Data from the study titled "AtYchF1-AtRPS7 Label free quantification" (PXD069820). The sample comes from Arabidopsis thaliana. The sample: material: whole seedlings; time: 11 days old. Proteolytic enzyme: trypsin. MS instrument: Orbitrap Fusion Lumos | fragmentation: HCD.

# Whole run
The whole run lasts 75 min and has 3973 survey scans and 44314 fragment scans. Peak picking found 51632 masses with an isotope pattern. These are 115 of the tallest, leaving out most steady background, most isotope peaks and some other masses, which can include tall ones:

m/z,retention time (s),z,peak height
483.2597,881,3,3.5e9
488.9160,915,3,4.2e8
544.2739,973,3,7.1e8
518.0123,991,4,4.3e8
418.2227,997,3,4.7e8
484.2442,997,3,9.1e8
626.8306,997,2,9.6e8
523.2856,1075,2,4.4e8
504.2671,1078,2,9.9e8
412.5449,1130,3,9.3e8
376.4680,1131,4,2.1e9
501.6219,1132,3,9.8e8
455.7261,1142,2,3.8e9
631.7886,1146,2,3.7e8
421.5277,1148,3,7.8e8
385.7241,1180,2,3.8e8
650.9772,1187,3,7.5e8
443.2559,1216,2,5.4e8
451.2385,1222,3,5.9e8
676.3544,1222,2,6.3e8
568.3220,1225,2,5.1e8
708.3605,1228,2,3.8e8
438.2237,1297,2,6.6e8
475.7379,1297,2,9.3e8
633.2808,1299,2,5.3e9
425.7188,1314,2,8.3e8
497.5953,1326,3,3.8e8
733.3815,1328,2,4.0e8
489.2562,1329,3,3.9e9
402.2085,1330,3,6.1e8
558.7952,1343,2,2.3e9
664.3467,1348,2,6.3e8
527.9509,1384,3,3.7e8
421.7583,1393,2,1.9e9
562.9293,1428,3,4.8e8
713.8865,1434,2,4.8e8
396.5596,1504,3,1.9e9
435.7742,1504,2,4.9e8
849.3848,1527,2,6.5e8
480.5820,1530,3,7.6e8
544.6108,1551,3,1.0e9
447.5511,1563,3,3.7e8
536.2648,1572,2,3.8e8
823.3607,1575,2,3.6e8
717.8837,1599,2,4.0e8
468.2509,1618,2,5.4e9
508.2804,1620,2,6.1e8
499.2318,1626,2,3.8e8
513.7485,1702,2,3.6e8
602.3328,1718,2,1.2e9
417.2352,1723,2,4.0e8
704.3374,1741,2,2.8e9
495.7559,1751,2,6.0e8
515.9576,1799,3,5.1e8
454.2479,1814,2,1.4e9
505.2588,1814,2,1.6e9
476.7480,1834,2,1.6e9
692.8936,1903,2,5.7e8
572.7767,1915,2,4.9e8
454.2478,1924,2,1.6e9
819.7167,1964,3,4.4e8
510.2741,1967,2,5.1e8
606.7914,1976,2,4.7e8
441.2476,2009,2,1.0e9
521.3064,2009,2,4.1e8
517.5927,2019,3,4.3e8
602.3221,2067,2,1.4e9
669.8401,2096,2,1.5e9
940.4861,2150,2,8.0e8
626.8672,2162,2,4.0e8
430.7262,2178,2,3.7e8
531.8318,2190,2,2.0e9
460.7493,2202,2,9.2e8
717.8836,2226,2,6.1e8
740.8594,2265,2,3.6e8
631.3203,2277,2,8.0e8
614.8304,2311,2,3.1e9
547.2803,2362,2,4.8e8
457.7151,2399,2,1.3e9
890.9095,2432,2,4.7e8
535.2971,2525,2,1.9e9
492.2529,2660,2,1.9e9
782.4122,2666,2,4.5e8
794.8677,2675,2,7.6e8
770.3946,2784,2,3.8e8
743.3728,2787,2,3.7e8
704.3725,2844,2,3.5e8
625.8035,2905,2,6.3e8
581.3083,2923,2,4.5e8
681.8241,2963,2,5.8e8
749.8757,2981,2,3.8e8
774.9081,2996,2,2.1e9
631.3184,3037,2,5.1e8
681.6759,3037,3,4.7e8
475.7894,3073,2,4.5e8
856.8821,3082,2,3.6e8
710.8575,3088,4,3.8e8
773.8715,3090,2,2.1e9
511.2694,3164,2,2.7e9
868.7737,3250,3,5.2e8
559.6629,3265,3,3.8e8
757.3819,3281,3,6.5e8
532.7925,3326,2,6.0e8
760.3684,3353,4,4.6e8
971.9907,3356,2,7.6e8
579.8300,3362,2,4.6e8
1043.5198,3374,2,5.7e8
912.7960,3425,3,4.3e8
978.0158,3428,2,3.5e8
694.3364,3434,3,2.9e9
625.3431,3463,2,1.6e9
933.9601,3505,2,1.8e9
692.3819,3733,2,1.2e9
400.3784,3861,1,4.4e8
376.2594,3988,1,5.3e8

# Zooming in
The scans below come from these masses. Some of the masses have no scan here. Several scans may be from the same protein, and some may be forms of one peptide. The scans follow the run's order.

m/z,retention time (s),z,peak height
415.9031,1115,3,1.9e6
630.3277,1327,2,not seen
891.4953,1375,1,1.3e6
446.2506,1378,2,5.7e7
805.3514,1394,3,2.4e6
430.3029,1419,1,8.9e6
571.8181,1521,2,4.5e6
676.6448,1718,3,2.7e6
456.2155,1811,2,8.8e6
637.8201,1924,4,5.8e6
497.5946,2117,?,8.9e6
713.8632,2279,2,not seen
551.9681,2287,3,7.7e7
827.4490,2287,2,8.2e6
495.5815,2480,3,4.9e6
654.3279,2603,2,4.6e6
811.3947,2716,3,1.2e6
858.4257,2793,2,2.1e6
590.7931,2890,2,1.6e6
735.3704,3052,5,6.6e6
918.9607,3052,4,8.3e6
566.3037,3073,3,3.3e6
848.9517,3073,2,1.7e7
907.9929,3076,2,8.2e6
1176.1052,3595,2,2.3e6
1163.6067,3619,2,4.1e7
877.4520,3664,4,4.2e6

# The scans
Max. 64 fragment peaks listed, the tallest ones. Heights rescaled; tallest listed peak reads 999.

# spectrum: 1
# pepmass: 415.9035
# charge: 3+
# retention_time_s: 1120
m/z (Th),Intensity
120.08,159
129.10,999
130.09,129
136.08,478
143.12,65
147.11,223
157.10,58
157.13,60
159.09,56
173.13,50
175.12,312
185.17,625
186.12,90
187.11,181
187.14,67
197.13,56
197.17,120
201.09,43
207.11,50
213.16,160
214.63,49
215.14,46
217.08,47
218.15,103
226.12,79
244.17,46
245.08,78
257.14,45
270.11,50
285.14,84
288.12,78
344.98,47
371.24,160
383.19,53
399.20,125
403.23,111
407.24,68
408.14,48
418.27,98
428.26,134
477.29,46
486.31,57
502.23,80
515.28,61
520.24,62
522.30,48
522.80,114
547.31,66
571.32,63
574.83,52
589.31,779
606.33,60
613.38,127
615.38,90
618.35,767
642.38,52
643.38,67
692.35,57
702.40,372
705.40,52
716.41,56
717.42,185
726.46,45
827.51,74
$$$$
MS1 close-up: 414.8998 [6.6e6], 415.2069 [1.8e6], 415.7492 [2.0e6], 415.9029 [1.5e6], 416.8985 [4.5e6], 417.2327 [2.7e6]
Candidate: PSSFTINKPVR
How sure: 99%
Next best: none
Protein: THO complex subunit 4D (ALY4, Q6NQ72)
What each peak is:
175.12  y1
371.24  y3
186.12  y3²⁺
613.38  y5
726.46  y6
827.51  y7
574.83  y10²⁺
520.24  b5
522.30  y9-H2O²⁺
522.80  y9-NH3²⁺
502.23  b5-H2O
157.10  a2
120.08  F immonium

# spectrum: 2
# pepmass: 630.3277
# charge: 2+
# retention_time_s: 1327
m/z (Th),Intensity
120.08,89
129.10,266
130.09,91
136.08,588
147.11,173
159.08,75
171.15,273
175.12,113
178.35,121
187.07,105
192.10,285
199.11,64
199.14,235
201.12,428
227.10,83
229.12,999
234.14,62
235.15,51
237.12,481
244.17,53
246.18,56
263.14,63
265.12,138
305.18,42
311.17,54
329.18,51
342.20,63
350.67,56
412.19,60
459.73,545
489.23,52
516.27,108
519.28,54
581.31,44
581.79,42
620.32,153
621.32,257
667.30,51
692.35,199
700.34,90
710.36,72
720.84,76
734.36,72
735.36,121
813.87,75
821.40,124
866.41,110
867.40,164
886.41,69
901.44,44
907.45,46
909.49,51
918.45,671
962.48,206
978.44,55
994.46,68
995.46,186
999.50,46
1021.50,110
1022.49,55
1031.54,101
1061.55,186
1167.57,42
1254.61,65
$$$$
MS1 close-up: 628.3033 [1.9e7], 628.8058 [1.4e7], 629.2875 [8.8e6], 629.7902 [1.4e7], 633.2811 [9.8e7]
Candidate: VELPEANSSVSK
How sure: 99%
Next best: none
Protein: Glycine cleavage system H protein 3, mitochondrial (GDH3, Q9LQL0)
What each peak is:
147.11  y1
234.14  y2
621.32  y6
692.35  y7
821.40  y8
918.45  y9
459.73  y9²⁺
1031.54  y10
516.27  y10²⁺
229.12  b2
342.20  b3
129.10  y1-H2O
130.09  y1-NH3
735.36  b7-H2O
201.12  a2
199.11  internal-PE-CO
227.10  internal-PE
412.19  internal-PEAN

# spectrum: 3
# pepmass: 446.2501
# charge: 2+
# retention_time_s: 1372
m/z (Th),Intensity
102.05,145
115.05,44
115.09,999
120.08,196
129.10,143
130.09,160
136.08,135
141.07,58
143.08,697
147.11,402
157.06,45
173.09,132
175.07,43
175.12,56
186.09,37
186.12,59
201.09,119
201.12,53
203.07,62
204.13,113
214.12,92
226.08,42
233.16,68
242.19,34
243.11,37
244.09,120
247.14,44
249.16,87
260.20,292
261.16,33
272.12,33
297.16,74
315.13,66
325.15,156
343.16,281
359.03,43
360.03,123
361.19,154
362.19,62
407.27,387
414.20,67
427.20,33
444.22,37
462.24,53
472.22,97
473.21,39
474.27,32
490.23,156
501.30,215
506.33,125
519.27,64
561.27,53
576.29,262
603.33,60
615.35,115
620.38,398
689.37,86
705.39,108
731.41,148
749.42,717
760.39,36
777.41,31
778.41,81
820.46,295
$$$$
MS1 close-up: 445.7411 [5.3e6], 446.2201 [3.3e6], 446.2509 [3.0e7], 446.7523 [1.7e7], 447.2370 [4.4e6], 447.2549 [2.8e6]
Candidate: AAENVFIK
How sure: 99%
Next best: none
Protein: Uncharacterized protein At2g27730, mitochondrial (At2g27730, Q9ZUX4)
What each peak is:
147.11  y1
260.20  y2
407.27  y3
506.33  y4
620.38  y5
749.42  y6
820.46  y7
143.08  b2
272.12  b3
129.10  y1-H2O
130.09  y1-NH3
242.19  y2-H2O
731.41  y6-H2O
115.09  a2
173.09  internal-AE-CO
186.12  internal-NV-CO
201.09  internal-AE
214.12  internal-NV
226.08  internal-EN-H2O
233.16  internal-FI-CO
244.09  internal-EN
247.14  internal-VF
261.16  internal-FI
315.13  internal-AEN
325.15  internal-ENV-H2O
343.16  internal-ENV
361.19  internal-NVF
414.20  internal-AENV
474.27  internal-NVFI
490.23  internal-ENVF
102.05  E immonium
120.08  F immonium

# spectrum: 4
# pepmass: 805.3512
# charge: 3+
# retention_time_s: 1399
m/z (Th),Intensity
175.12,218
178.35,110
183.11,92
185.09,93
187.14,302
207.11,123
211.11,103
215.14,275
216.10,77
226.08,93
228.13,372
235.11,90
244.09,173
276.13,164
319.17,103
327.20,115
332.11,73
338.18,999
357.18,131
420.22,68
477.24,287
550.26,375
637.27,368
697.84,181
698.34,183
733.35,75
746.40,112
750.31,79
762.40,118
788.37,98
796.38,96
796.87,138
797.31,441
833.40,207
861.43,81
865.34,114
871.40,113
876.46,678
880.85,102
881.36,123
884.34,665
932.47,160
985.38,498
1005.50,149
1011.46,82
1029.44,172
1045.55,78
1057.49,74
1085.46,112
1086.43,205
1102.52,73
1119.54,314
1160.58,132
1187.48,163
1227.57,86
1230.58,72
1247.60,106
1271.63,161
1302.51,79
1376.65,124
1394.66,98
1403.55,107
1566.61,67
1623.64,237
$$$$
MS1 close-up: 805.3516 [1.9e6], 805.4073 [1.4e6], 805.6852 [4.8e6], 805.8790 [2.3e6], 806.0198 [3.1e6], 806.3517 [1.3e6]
Candidate: INEPSLHGYTDTTTSC(+57.02)C(+57.02)GTGSR
How sure: 99%
Next best: none
Protein: GDSL esterase/lipase At3g14220 (At3g14220, Q9LJP2)
What each peak is:
175.12  y1
319.17  y3
420.22  y4
477.24  y5
637.27  y6
797.31  y7
884.34  y8
985.38  y9
1086.43  y10
1187.48  y11
1302.51  y12
1403.55  y13
1566.61  y14
1623.64  y15
880.85  y16²⁺
1029.44  y19²⁺
228.13  b2
357.18  b3
1227.57  b11
211.11  b2-NH3
216.10  internal-GTG
338.18  internal-SLH
881.36  y16²⁺ iso1
Further peaks fit a co-eluting peptide: YASEDLVEQQTEAK (2+, m/z 805.88): b2 235.11, y7 833.40, y8 932.47, y9 1045.55, y10 1160.58, y12 1376.65

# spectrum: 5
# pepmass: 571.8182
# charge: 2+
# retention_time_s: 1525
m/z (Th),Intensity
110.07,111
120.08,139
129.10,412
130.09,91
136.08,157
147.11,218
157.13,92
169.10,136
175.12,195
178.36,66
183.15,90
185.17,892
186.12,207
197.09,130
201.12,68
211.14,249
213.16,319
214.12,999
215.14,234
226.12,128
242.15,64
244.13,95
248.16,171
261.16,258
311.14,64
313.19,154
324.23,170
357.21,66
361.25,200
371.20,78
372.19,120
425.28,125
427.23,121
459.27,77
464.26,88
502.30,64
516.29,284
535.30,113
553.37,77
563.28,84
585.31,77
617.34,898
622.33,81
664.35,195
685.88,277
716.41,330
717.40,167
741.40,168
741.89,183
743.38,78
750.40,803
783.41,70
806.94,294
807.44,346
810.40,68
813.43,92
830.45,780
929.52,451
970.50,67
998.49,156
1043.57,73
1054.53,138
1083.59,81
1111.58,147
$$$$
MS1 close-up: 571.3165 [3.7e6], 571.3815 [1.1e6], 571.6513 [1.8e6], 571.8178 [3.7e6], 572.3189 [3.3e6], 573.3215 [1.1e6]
Candidate: VNVNVTGLNGR
How sure: 99%
Next best: none
Protein: THO complex subunit 4D (ALY4, Q6NQ72)
What each peak is:
175.12  y1
459.27  y4
516.29  y5
617.34  y6
716.41  y7
830.45  y8
929.52  y9
1043.57  y10
214.12  b2
313.19  b3
427.23  b4
813.43  y8-NH3
197.09  b2-NH3
186.12  a2
372.19  internal-NVTG

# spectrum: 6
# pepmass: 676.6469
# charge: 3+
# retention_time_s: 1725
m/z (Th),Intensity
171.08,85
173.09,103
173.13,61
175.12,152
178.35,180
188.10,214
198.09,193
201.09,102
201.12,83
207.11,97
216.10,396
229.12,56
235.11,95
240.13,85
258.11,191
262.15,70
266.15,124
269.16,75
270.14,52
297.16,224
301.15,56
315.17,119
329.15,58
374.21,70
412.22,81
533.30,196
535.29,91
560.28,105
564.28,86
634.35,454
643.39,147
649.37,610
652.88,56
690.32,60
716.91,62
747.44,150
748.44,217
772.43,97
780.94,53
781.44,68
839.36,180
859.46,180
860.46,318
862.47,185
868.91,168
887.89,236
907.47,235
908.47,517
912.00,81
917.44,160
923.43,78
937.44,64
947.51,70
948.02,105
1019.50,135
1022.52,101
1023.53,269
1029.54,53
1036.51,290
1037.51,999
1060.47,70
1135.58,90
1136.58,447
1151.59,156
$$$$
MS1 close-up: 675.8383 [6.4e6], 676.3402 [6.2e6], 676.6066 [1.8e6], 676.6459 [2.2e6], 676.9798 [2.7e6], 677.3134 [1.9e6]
Candidate: no peptide assigned
Several fragments fit a peptide of similar m/z: NTVEC(+57.02)ITGTISR (2+, m/z 675.84): y1 175.12, b2 216.10, y2 262.15, b3 315.17, y5 533.30, y6 634.35, y7 747.44, y8 907.47, y9 1036.51, y10 1135.58

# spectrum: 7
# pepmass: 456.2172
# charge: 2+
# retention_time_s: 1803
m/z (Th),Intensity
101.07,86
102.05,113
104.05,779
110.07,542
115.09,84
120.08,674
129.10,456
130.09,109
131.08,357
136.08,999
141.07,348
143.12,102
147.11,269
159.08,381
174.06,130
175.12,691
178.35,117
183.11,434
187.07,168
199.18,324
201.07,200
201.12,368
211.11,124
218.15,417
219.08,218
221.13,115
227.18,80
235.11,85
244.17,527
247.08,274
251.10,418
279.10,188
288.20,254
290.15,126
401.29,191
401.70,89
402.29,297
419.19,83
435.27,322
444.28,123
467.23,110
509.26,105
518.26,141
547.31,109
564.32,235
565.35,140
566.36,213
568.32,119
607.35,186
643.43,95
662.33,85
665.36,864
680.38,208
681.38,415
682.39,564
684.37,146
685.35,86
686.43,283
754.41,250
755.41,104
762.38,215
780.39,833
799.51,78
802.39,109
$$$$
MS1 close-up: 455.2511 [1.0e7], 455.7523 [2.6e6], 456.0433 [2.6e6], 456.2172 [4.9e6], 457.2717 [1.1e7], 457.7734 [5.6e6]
Candidate: MDTEFLR
How sure: 99%
Next best: none
Protein: NADH--cytochrome b5 reductase 1 (CBR1, Q9ZNT1)
What each peak is:
175.12  y1
288.20  y2
435.27  y3
564.32  y4
665.36  y5
780.39  y6
247.08  b2
762.38  y6-H2O
219.08  a2
102.05  E immonium
104.05  M immonium
120.08  F immonium

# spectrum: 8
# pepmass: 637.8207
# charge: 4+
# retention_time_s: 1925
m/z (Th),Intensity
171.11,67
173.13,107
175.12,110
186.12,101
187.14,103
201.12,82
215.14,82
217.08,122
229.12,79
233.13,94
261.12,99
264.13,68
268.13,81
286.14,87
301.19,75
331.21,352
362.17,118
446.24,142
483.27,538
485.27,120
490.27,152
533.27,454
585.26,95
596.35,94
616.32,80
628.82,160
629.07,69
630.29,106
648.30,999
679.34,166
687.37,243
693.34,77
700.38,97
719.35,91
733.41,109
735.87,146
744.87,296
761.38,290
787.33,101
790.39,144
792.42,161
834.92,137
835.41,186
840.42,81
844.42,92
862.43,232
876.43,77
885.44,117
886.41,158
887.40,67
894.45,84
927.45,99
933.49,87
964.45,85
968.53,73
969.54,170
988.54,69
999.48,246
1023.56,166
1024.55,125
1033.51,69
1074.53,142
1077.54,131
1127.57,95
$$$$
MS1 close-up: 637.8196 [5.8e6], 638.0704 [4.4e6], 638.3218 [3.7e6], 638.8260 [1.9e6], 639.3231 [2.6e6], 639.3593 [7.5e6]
Candidate: GKDGQGEDVIKPYTPTTLDSDVGR
How sure: 99%
Next best: none
Protein: NADH--cytochrome b5 reductase 1 (CBR1, Q9ZNT1)
What each peak is:
175.12  y1
331.21  y3
446.24  y4
533.27  y5
648.30  y6
761.38  y7
862.43  y8
186.12  b2
787.33  b8
999.48  b10
1127.57  b11
744.87  b14²⁺
894.45  b17²⁺
630.29  y6-H2O
844.42  y8-H2O
735.87  b14-H2O²⁺
834.92  b16-H2O²⁺
835.41  b16-NH3²⁺
885.44  b17-H2O²⁺
187.14  internal-TL-CO
201.12  internal-LD-CO
215.14  internal-TL
229.12  internal-LD
233.13  internal-PY-CO
261.12  internal-PY
362.17  internal-PYT
490.27  internal-KPYT

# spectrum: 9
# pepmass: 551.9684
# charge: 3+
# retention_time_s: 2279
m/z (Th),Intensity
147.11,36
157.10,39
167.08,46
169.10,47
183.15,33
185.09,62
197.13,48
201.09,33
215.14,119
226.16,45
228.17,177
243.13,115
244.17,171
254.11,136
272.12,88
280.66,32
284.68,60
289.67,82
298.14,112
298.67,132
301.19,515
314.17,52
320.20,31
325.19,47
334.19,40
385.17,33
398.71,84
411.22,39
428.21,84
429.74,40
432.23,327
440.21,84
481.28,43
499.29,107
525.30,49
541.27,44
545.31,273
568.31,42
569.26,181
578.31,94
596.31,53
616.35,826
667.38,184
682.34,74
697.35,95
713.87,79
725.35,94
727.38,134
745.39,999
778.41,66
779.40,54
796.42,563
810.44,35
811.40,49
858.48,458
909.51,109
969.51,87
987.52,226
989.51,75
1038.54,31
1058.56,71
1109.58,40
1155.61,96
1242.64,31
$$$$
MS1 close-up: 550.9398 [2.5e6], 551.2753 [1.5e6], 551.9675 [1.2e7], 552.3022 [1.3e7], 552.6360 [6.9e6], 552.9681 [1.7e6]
Candidate: VKPSSPAELEALMGPK
How sure: 99%
Next best: none
Protein: Glycine cleavage system H protein 3, mitochondrial (GDH3, Q9LQL0)
What each peak is:
147.11  y1
244.17  y2
301.19  y3
432.23  y4
545.31  y5
616.35  y6
745.39  y7
858.48  y8
429.74  y8²⁺
987.52  y9
1058.56  y10
1155.61  y11
578.31  y11²⁺
1242.64  y12
713.87  y14²⁺
228.17  b2
499.29  b5
298.67  b6²⁺
667.38  b7
334.19  b7²⁺
796.42  b8
398.71  b8²⁺
909.51  b9
1038.54  b10
1109.58  b11
226.16  y2-H2O
727.38  y7-H2O
969.51  y9-H2O
481.28  b5-H2O
289.67  b6-H2O²⁺
325.19  b7-H2O²⁺
778.41  b8-H2O
697.35  b14-NH3²⁺
157.10  internal-PS-CO
167.08  internal-PS-H2O
169.10  internal-PA
185.09  internal-PS
201.09  internal-AE
215.14  internal-EL-CO
243.13  internal-EL
254.11  internal-PSS-H2O
272.12  internal-PSS
298.14  internal-PAE
314.17  internal-AEL
385.17  internal-SPAE
411.22  internal-PAEL
440.21  internal-PSSPA
569.26  internal-PSSPAE

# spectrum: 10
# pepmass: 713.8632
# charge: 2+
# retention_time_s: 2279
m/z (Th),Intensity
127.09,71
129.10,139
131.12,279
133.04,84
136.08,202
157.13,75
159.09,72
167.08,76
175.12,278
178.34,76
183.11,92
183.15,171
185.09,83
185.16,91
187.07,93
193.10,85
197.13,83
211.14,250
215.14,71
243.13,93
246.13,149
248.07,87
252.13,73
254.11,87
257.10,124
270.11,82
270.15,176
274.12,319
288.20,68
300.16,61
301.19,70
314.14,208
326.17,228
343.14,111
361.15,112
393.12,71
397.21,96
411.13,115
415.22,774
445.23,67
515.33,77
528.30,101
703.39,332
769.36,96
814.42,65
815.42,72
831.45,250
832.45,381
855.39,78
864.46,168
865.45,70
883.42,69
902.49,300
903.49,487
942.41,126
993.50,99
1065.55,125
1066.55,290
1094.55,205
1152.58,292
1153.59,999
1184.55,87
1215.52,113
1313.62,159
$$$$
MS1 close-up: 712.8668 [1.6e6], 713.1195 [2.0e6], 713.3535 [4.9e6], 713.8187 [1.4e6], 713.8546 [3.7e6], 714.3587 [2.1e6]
Candidate: PSSPAELEALMGPK
How sure: 30%
Next best: none
Protein: Glycine cleavage system H protein 3, mitochondrial (GDH3, Q9LQL0), if the peptide is right
What each peak is:
301.19  y3
185.09  b2
129.10  y1-H2O
167.08  b2-H2O
254.11  b3-H2O

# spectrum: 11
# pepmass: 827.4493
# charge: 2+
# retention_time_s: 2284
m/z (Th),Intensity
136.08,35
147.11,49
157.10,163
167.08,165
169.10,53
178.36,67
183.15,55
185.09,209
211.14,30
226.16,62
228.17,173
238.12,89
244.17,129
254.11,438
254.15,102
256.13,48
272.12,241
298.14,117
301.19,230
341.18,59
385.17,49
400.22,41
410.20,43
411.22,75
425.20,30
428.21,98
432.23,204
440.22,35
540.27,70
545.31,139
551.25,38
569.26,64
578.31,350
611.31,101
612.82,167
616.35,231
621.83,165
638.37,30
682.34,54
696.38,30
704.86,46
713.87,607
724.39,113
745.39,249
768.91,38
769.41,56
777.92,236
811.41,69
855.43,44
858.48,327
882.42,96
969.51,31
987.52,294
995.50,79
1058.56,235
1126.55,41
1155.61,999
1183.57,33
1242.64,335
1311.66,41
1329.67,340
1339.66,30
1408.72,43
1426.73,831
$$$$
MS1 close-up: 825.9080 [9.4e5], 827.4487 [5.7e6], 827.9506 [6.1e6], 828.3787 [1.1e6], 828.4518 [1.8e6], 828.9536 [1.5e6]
The same neutral mass as scan 9, at another charge and at about the same time. Shared peaks include that scan's y7, y8, y9, y10, y11, y11²⁺, y12 and y14²⁺.
Candidate: VKPSSPAELEALMGPK
How sure: 99%
Next best: none
Protein: Glycine cleavage system H protein 3, mitochondrial (GDH3, Q9LQL0)
What each peak is:
147.11  y1
244.17  y2
301.19  y3
432.23  y4
545.31  y5
616.35  y6
745.39  y7
858.48  y8
987.52  y9
1058.56  y10
1155.61  y11
578.31  y11²⁺
1242.64  y12
621.83  y12²⁺
1329.67  y13
1426.73  y14
713.87  y14²⁺
777.92  y15²⁺
228.17  b2
226.16  y2-H2O
969.51  y9-H2O
612.82  y12-H2O²⁺
1311.66  y13-H2O
1408.72  y14-H2O
704.86  y14-H2O²⁺
768.91  y15-H2O²⁺
769.41  y15-NH3²⁺
211.14  b2-NH3
157.10  internal-PS-CO
167.08  internal-PS-H2O
169.10  internal-PA
185.09  internal-PS
238.12  internal-SPA-H2O
254.11  internal-PSS-H2O
256.13  internal-SPA
272.12  internal-PSS
298.14  internal-PAE
385.17  internal-SPAE
400.22  internal-KPSS
411.22  internal-PAEL
440.22  internal-PSSPA
540.27  internal-PAELE
569.26  internal-PSSPAE
611.31  internal-PAELEA

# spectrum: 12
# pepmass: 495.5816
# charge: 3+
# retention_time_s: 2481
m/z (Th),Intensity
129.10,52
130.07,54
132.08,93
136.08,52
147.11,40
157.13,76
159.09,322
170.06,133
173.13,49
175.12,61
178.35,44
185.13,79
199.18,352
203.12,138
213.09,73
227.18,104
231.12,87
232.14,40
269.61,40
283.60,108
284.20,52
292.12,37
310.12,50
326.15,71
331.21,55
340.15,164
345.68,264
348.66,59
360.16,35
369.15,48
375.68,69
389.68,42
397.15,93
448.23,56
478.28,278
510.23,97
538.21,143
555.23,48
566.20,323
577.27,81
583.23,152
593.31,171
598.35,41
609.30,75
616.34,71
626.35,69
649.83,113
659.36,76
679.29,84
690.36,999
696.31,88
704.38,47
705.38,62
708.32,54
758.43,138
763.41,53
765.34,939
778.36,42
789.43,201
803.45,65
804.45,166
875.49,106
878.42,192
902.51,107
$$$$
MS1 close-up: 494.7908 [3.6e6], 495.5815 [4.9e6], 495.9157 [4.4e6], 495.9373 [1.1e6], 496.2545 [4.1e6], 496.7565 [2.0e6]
Candidate: WSDGHIVPDFVGR
How sure: 99%
Next best: none
Protein: GDSL esterase/lipase At3g14220 (At3g14220, Q9LJP2)
What each peak is:
175.12  y1
232.14  y2
331.21  y3
478.28  y4
593.31  y5
690.36  y6
345.68  y6²⁺
789.43  y7
902.51  y8
649.83  y12²⁺
583.23  b5
292.12  b5²⁺
696.31  b6
348.66  b6²⁺
555.23  a5
310.12  internal-DGH
360.16  internal-PDF
397.15  internal-SDGH
159.09  W immonium
Further peaks fit a co-eluting peptide: LLGMEWSR (2+, m/z 496.25): b2 227.18, b3 284.20, y3 448.23, y4 577.27, y5 708.32, y6 765.34, y7 878.42

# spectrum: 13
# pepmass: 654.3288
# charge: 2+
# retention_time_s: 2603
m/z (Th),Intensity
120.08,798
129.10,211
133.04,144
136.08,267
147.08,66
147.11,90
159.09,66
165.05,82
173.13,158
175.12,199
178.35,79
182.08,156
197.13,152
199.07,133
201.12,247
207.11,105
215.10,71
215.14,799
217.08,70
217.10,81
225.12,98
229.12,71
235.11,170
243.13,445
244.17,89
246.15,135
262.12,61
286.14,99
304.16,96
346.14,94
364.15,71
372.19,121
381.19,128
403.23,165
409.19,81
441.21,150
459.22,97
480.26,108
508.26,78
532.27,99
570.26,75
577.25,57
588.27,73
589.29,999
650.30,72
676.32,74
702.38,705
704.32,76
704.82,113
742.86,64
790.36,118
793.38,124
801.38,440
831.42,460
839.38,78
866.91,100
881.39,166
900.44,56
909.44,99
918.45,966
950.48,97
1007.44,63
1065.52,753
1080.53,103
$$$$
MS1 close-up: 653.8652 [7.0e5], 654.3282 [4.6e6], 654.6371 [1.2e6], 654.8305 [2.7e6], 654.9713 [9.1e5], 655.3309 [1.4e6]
Candidate: ELFSEIGEVER
How sure: 99%
Next best: none
Protein: THO complex subunit 4D (ALY4, Q6NQ72)
What each peak is:
175.12  y1
304.16  y2
403.23  y3
532.27  y4
589.29  y5
702.38  y6
831.42  y7
918.45  y8
1065.52  y9
243.13  b2
900.44  y8-H2O
225.12  b2-H2O
372.19  b3-H2O
459.22  b4-H2O
588.27  b5-H2O
215.14  a2
199.07  internal-SE-H2O
201.12  internal-EV-CO
207.11  internal-FS-CO
217.08  internal-SE
217.10  internal-FS-H2O
229.12  internal-EV
235.11  internal-FS
286.14  internal-GEV
346.14  internal-FSE-H2O
364.15  internal-FSE
120.08  F immonium

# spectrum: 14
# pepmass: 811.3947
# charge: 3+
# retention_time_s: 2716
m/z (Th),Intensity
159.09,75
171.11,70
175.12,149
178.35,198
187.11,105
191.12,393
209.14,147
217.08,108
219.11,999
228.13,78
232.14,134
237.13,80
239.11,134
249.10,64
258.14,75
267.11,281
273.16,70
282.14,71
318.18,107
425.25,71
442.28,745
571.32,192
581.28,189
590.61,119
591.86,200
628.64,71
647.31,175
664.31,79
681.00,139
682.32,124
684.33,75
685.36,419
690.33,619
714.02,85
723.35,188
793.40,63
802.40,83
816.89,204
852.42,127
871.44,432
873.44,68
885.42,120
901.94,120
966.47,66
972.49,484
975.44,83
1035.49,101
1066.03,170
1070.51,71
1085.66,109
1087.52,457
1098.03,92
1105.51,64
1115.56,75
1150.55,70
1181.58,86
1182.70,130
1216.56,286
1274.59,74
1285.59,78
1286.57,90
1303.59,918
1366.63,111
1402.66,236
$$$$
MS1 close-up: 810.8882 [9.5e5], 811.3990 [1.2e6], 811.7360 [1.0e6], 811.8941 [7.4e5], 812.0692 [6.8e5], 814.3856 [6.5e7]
Candidate: HEGSVATIGITDHAQDHLGEVVF
How sure: 85%
Next best: none
Protein: Glycine cleavage system H protein 3, mitochondrial (GDH3, Q9LQL0)
What each peak is:
1366.63  y12
267.11  b2
581.28  b6
682.32  b7
852.42  b9
1181.58  b12
816.89  b16²⁺
885.42  b17²⁺
249.10  b2-H2O
664.31  b7-H2O
239.11  a2

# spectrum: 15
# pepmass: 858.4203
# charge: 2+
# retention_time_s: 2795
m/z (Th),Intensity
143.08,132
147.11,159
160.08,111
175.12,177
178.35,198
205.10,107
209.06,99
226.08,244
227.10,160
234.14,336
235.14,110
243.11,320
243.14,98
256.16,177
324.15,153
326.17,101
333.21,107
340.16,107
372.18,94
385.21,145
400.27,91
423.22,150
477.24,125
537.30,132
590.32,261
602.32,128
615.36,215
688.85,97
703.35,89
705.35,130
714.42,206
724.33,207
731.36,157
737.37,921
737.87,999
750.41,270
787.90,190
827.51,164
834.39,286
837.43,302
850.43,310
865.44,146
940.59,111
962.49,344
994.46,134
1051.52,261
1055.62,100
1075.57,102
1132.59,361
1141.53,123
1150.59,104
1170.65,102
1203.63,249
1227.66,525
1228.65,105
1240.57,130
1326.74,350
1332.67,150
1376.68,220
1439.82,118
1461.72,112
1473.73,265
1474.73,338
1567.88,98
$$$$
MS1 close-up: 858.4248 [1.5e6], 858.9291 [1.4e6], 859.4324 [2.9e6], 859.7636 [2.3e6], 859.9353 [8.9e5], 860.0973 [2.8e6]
Candidate: NQPPEVWDGGVGFVSK
How sure: 99%
Next best: none
Protein: NADH--cytochrome b5 reductase 1 (CBR1, Q9ZNT1)
What each peak is:
147.11  y1
234.14  y2
333.21  y3
537.30  y5
750.41  y8
865.44  y9
1051.52  y10
1150.59  y11
1376.68  y13
688.85  y13²⁺
1473.73  y14
737.37  y14²⁺
243.11  b2
340.16  b3
226.08  b2-NH3
324.15  internal-PPE
326.17  internal-PEV
423.22  internal-PPEV
724.33  internal-PPEVWD
737.87  y14²⁺ iso1
1474.73  y14 iso1

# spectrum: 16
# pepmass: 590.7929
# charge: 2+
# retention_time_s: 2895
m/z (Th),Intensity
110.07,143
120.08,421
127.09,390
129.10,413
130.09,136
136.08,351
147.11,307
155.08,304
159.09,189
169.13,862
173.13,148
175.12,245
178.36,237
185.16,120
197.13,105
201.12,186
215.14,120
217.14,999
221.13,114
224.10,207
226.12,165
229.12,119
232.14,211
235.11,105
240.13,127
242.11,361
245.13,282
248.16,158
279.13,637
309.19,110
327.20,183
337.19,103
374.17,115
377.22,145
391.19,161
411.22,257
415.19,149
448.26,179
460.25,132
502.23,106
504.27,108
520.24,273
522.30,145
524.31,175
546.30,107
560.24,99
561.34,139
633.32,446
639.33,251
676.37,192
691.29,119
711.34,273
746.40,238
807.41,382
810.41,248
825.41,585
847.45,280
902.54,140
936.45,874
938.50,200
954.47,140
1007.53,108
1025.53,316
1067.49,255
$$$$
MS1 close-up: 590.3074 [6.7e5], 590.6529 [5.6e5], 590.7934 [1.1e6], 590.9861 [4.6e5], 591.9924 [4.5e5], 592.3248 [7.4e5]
Candidate: LMEMDLAMVK
How sure: 99%
Next best: none
Protein: Protein CHLORORESPIRATORY REDUCTION 41, chloroplastic (CRR41, Q9C685)
What each peak is:
147.11  y1
377.22  y3
448.26  y4
561.34  y5
676.37  y6
807.41  y7
936.45  y8
1067.49  y9
245.13  b2
374.17  b3
129.10  y1-H2O
130.09  y1-NH3
217.14  a2
Further peaks fit a co-eluting peptide: GPSLWDIYTK (2+, m/z 590.31): b2 155.08, b3 242.11, y2 248.16, y3 411.22, y4 524.31, y5 639.33, y6 825.41, y7 938.50, y8 1025.53

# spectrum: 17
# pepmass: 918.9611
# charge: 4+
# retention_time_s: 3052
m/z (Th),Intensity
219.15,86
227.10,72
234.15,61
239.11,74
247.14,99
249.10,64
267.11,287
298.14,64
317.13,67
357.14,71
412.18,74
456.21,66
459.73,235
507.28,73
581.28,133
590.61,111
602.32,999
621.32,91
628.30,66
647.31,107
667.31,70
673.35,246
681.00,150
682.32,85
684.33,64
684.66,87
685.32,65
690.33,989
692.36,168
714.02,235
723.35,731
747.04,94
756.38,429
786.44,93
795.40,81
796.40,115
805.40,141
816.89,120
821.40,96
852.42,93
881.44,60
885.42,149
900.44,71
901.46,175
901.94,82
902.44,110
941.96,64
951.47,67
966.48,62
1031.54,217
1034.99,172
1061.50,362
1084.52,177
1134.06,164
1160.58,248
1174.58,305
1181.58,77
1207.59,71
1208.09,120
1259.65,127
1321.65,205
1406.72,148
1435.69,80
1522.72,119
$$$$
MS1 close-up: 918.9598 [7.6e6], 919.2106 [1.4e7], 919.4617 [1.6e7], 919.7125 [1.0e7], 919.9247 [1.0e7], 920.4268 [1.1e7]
Compared with scan 14, the neutral mass is about 1240.65 Da heavier. Shared peaks include scan 14's b2, b6, b7, b9, b12, b16²⁺ and b17²⁺.
Candidate: HEGSVATIGITDHAQDHLGEVVFVELPEANSSVSK
How sure: 99%
Next best: none
Protein: Glycine cleavage system H protein 3, mitochondrial (GDH3, Q9LQL0)
What each peak is:
234.15  y2
507.28  y5
621.32  y6
692.36  y7
821.40  y8
459.73  y9²⁺
1031.54  y10
1160.58  y11
1259.65  y12
1406.72  y13
267.11  b2
581.28  b6
682.32  b7
795.40  b8
852.42  b9
1181.58  b12
816.89  b16²⁺
885.42  b17²⁺
590.61  b17³⁺
941.96  b18²⁺
628.30  b18³⁺
647.31  b19³⁺
1034.99  b20²⁺
690.33  b20³⁺
1084.52  b21²⁺
723.35  b21³⁺
1134.06  b22²⁺
756.38  b22³⁺
1207.59  b23²⁺
805.40  b23³⁺
1321.65  b25²⁺
881.44  b25³⁺
951.47  b27³⁺
900.44  y9-H2O
249.10  b2-H2O
239.11  a2
219.15  internal-VF-CO
227.10  internal-PE
247.14  internal-VF
298.14  internal-PEA
412.18  internal-PEAN
1208.09  b23²⁺ iso1
Further peaks fit a co-eluting peptide: GVC(+57.02)SNFLC(+57.02)DLAPGSDVK (2+, m/z 919.92): b3 317.13, y6 602.32, y7 673.35, y8 786.44, y10 1061.50, y11 1174.58, y13 1435.69, y14 1522.72

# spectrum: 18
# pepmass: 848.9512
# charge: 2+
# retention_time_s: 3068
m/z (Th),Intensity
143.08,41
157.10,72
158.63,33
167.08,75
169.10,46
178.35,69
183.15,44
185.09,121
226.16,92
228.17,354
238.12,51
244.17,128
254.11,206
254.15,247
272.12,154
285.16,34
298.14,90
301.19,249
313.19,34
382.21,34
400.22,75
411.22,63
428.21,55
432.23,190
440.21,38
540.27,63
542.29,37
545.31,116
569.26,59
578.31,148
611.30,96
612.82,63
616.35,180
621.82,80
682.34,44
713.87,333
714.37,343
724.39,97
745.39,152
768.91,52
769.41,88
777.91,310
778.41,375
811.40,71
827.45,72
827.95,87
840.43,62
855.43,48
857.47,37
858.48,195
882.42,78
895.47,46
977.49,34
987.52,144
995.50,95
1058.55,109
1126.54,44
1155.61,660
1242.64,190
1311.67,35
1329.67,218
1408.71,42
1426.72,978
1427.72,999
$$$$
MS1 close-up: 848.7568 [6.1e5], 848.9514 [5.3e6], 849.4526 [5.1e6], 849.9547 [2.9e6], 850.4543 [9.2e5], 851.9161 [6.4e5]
Compared with scan 11, the neutral mass is about 43.00 Da heavier. The peaks in common include scan 11's y10, y11, y11²⁺, y12, y12²⁺, y13, y14 and y14²⁺.
Candidate: VK(+43.01)PSSPAELEALMGPK
How sure: 60%
Next best: (+43.01)-VKPSSPAELEALMGPK - 25%
Same sequence; the site is what is uncertain.
Protein: Glycine cleavage system H protein 3, mitochondrial (GDH3, Q9LQL0)
What each peak is for the first candidate:
244.17  y2
301.19  y3
432.23  y4
545.31  y5
616.35  y6
745.39  y7
858.48  y8
987.52  y9
1058.55  y10
1155.61  y11
578.31  y11²⁺
1242.64  y12
621.82  y12²⁺
1329.67  y13
1426.72  y14
713.87  y14²⁺
542.29  b5
226.16  y2-H2O
612.82  y12-H2O²⁺
1311.67  y13-H2O
1408.71  y14-H2O
254.15  b2-NH3
840.43  parent-NH3²⁺
157.10  internal-PS-CO
167.08  internal-PS-H2O
169.10  internal-PA
185.09  internal-PS
254.11  internal-PSS-H2O
272.12  internal-PSS
298.14  internal-PAE
411.22  internal-PAEL
440.21  internal-PSSPA
540.27  internal-PAELE
611.30  internal-PAELEA
714.37  y14²⁺ iso1
1427.72  y14 iso1

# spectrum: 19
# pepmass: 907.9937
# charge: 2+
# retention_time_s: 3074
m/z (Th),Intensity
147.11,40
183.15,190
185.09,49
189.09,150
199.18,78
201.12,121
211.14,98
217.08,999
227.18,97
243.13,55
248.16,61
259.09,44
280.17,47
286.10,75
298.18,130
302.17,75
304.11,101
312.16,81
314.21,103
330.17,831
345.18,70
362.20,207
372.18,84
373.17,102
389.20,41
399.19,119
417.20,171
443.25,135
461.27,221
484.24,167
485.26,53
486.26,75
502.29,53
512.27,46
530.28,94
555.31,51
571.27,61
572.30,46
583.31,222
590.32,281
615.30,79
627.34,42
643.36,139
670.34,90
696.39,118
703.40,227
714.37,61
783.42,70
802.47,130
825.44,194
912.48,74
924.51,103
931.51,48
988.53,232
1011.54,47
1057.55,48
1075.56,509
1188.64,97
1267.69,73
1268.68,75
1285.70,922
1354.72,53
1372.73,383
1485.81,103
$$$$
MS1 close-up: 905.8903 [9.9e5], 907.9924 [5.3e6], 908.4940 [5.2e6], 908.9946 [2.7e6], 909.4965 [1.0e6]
Candidate: SEILSPISGEVIEVNTK
How sure: 99%
Next best: none
Protein: Glycine cleavage system H protein 3, mitochondrial (GDH3, Q9LQL0)
What each peak is:
147.11  y1
248.16  y2
362.20  y3
461.27  y4
590.32  y5
703.40  y6
802.47  y7
931.51  y8
988.53  y9
1075.56  y10
1188.64  y11
1285.70  y12
643.36  y12²⁺
1372.73  y13
1485.81  y14
217.08  b2
330.17  b3
443.25  b4
530.28  b5
627.34  b6
1354.72  b13
345.18  y3-NH3
572.30  y5-H2O
486.26  y9-NH3²⁺
1057.55  y10-H2O
1267.69  y12-H2O
1268.68  y12-NH3
312.16  b3-H2O
512.27  b5-H2O
189.09  a2
302.17  a3
502.29  a5
183.15  internal-PI-CO
185.09  internal-SP
199.18  internal-IL-CO
201.12  internal-LS
211.14  internal-PI
227.18  internal-IL
243.13  internal-EI
280.17  internal-LSP-H2O
298.18  internal-LSP
314.21  internal-ILS
373.17  internal-SGEV
484.24  internal-PISGE
583.31  internal-PISGEV

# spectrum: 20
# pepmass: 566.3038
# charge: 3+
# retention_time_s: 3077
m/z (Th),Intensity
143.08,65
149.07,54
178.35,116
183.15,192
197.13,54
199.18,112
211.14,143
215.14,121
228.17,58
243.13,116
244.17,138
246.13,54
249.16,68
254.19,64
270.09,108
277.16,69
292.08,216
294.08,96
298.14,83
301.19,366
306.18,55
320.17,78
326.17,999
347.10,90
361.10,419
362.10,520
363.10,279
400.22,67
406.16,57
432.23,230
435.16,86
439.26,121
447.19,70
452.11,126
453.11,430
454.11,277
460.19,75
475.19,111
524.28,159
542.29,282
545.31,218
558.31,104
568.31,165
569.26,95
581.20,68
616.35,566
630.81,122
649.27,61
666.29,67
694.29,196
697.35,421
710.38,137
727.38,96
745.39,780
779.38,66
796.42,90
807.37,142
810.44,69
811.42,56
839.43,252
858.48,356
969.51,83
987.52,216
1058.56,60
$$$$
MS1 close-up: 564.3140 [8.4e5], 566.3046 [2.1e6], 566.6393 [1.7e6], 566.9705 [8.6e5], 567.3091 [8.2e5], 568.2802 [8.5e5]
Candidate: unassigned

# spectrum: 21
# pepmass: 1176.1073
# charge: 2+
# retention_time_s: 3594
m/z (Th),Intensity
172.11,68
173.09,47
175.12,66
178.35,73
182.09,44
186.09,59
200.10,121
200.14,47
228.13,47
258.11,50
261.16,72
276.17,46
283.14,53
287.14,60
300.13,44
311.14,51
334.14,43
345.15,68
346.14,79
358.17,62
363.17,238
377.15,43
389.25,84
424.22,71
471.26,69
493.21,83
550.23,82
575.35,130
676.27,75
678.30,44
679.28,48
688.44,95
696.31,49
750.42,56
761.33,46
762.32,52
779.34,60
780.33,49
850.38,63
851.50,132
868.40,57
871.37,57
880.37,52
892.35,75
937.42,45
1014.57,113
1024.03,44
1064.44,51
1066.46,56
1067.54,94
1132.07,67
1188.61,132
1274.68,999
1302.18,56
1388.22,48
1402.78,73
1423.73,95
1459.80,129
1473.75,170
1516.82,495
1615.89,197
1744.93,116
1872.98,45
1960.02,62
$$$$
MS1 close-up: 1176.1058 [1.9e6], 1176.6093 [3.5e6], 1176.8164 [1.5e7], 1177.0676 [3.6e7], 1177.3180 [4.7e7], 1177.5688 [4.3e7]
Candidate: IFYVLNQPPEVWDGGVGFVSK
How sure: 60%
Next best: none
Protein: NADH--cytochrome b5 reductase 1 (CBR1, Q9ZNT1), if the peptide is right
What each peak is:
1473.75  y14
261.16  b2
424.22  b3
750.42  b6

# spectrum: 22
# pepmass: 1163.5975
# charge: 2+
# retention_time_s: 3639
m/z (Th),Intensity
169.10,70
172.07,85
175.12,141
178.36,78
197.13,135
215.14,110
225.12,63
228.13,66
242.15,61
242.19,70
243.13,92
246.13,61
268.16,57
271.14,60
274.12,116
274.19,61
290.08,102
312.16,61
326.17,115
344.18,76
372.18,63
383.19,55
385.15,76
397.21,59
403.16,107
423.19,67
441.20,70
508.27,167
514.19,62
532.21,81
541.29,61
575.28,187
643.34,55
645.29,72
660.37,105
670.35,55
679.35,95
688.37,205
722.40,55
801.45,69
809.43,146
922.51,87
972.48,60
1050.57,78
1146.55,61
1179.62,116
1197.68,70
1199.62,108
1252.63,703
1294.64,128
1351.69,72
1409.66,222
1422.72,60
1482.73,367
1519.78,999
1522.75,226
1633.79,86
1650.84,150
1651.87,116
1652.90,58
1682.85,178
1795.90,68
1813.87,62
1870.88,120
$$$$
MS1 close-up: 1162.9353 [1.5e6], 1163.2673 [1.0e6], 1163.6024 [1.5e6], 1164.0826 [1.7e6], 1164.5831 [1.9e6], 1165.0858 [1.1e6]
Candidate: not identified

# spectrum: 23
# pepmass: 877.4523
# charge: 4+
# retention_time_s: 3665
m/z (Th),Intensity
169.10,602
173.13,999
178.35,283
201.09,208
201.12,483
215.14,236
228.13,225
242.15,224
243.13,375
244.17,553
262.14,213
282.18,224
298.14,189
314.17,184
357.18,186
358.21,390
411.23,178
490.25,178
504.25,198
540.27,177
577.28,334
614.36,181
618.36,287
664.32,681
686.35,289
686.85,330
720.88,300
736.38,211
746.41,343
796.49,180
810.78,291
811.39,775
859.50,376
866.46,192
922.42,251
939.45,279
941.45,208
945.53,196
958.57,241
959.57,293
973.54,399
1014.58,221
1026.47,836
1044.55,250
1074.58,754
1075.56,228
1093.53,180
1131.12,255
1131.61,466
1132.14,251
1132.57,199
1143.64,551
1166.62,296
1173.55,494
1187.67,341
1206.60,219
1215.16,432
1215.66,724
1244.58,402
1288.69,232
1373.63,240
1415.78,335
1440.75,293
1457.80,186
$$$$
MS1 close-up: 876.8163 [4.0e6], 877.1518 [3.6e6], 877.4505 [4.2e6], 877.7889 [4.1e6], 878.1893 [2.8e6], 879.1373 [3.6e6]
Candidate: unassigned
Several fragments fit a peptide of similar m/z: LKLELAQFAELEAFSQFSSDLDK (3+, m/z 877.12): y2 262.14, y4 490.25, y5 577.28, y6 664.32, b7 796.49, y7 811.39, y8 939.45, y9 1026.47, b10 1143.64, y10 1173.55, y11 1244.58

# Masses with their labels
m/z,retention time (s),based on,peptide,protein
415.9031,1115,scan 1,PSSFTINKPVR,ALY4
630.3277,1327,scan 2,VELPEANSSVSK,GDH3
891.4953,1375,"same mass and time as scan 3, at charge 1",AAENVFIK,At2g27730
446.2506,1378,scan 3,AAENVFIK,At2g27730
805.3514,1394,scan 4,INEPSLHGYTDTTTSC(+57.02)C(+57.02)GTGSR,At3g14220
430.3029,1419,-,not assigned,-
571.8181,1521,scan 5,VNVNVTGLNGR,ALY4
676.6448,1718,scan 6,not assigned,-
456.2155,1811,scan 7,MDTEFLR,CBR1
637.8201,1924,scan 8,GKDGQGEDVIKPYTPTTLDSDVGR,CBR1
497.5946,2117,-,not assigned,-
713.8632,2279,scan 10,PSSPAELEALMGPK (only a guess),"GDH3, if the peptide is right"
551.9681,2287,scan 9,VKPSSPAELEALMGPK,GDH3
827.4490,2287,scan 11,VKPSSPAELEALMGPK,GDH3
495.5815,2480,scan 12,WSDGHIVPDFVGR,At3g14220
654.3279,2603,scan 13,ELFSEIGEVER,ALY4
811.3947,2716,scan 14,HEGSVATIGITDHAQDHLGEVVF,GDH3
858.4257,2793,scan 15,NQPPEVWDGGVGFVSK,CBR1
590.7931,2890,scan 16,LMEMDLAMVK,CRR41
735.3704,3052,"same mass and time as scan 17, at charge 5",HEGSVATIGITDHAQDHLGEVVFVELPEANSSVSK,GDH3
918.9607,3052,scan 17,HEGSVATIGITDHAQDHLGEVVFVELPEANSSVSK,GDH3
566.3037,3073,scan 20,not assigned,-
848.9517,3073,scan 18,VK(+43.01)PSSPAELEALMGPK (site uncertain),GDH3
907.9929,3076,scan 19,SEILSPISGEVIEVNTK,GDH3
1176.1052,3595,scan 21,IFYVLNQPPEVWDGGVGFVSK (uncertain),"CBR1, if the peptide is right"
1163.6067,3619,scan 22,not assigned,-
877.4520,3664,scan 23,not assigned,-

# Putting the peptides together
- Scans 1, 5 and 13: 3 peptides of THO complex subunit 4D (ALY4, Q6NQ72). These scans cover residues 55-65, 111-121 and 182-192 of its 288 residues.
- Scans 2, 9, 11, 14, 17, 18 and 19: 5 peptides of Glycine cleavage system H protein 3, mitochondrial (GDH3, Q9LQL0). These scans cover residues 53-87, 101-117 and 138-153 of its 166 residues. Scan 10 may belong here too.
- Scans 4 and 12: 2 peptides of GDSL esterase/lipase At3g14220 (At3g14220, Q9LJP2). These scans cover residues 72-84 and 272-293 of its 363 residues.
- Scans 7, 8 and 15: 3 peptides of NADH--cytochrome b5 reductase 1 (CBR1, Q9ZNT1). These scans cover residues 1-7, 88-111 and 221-236 of its 281 residues. Scan 21 may belong here too.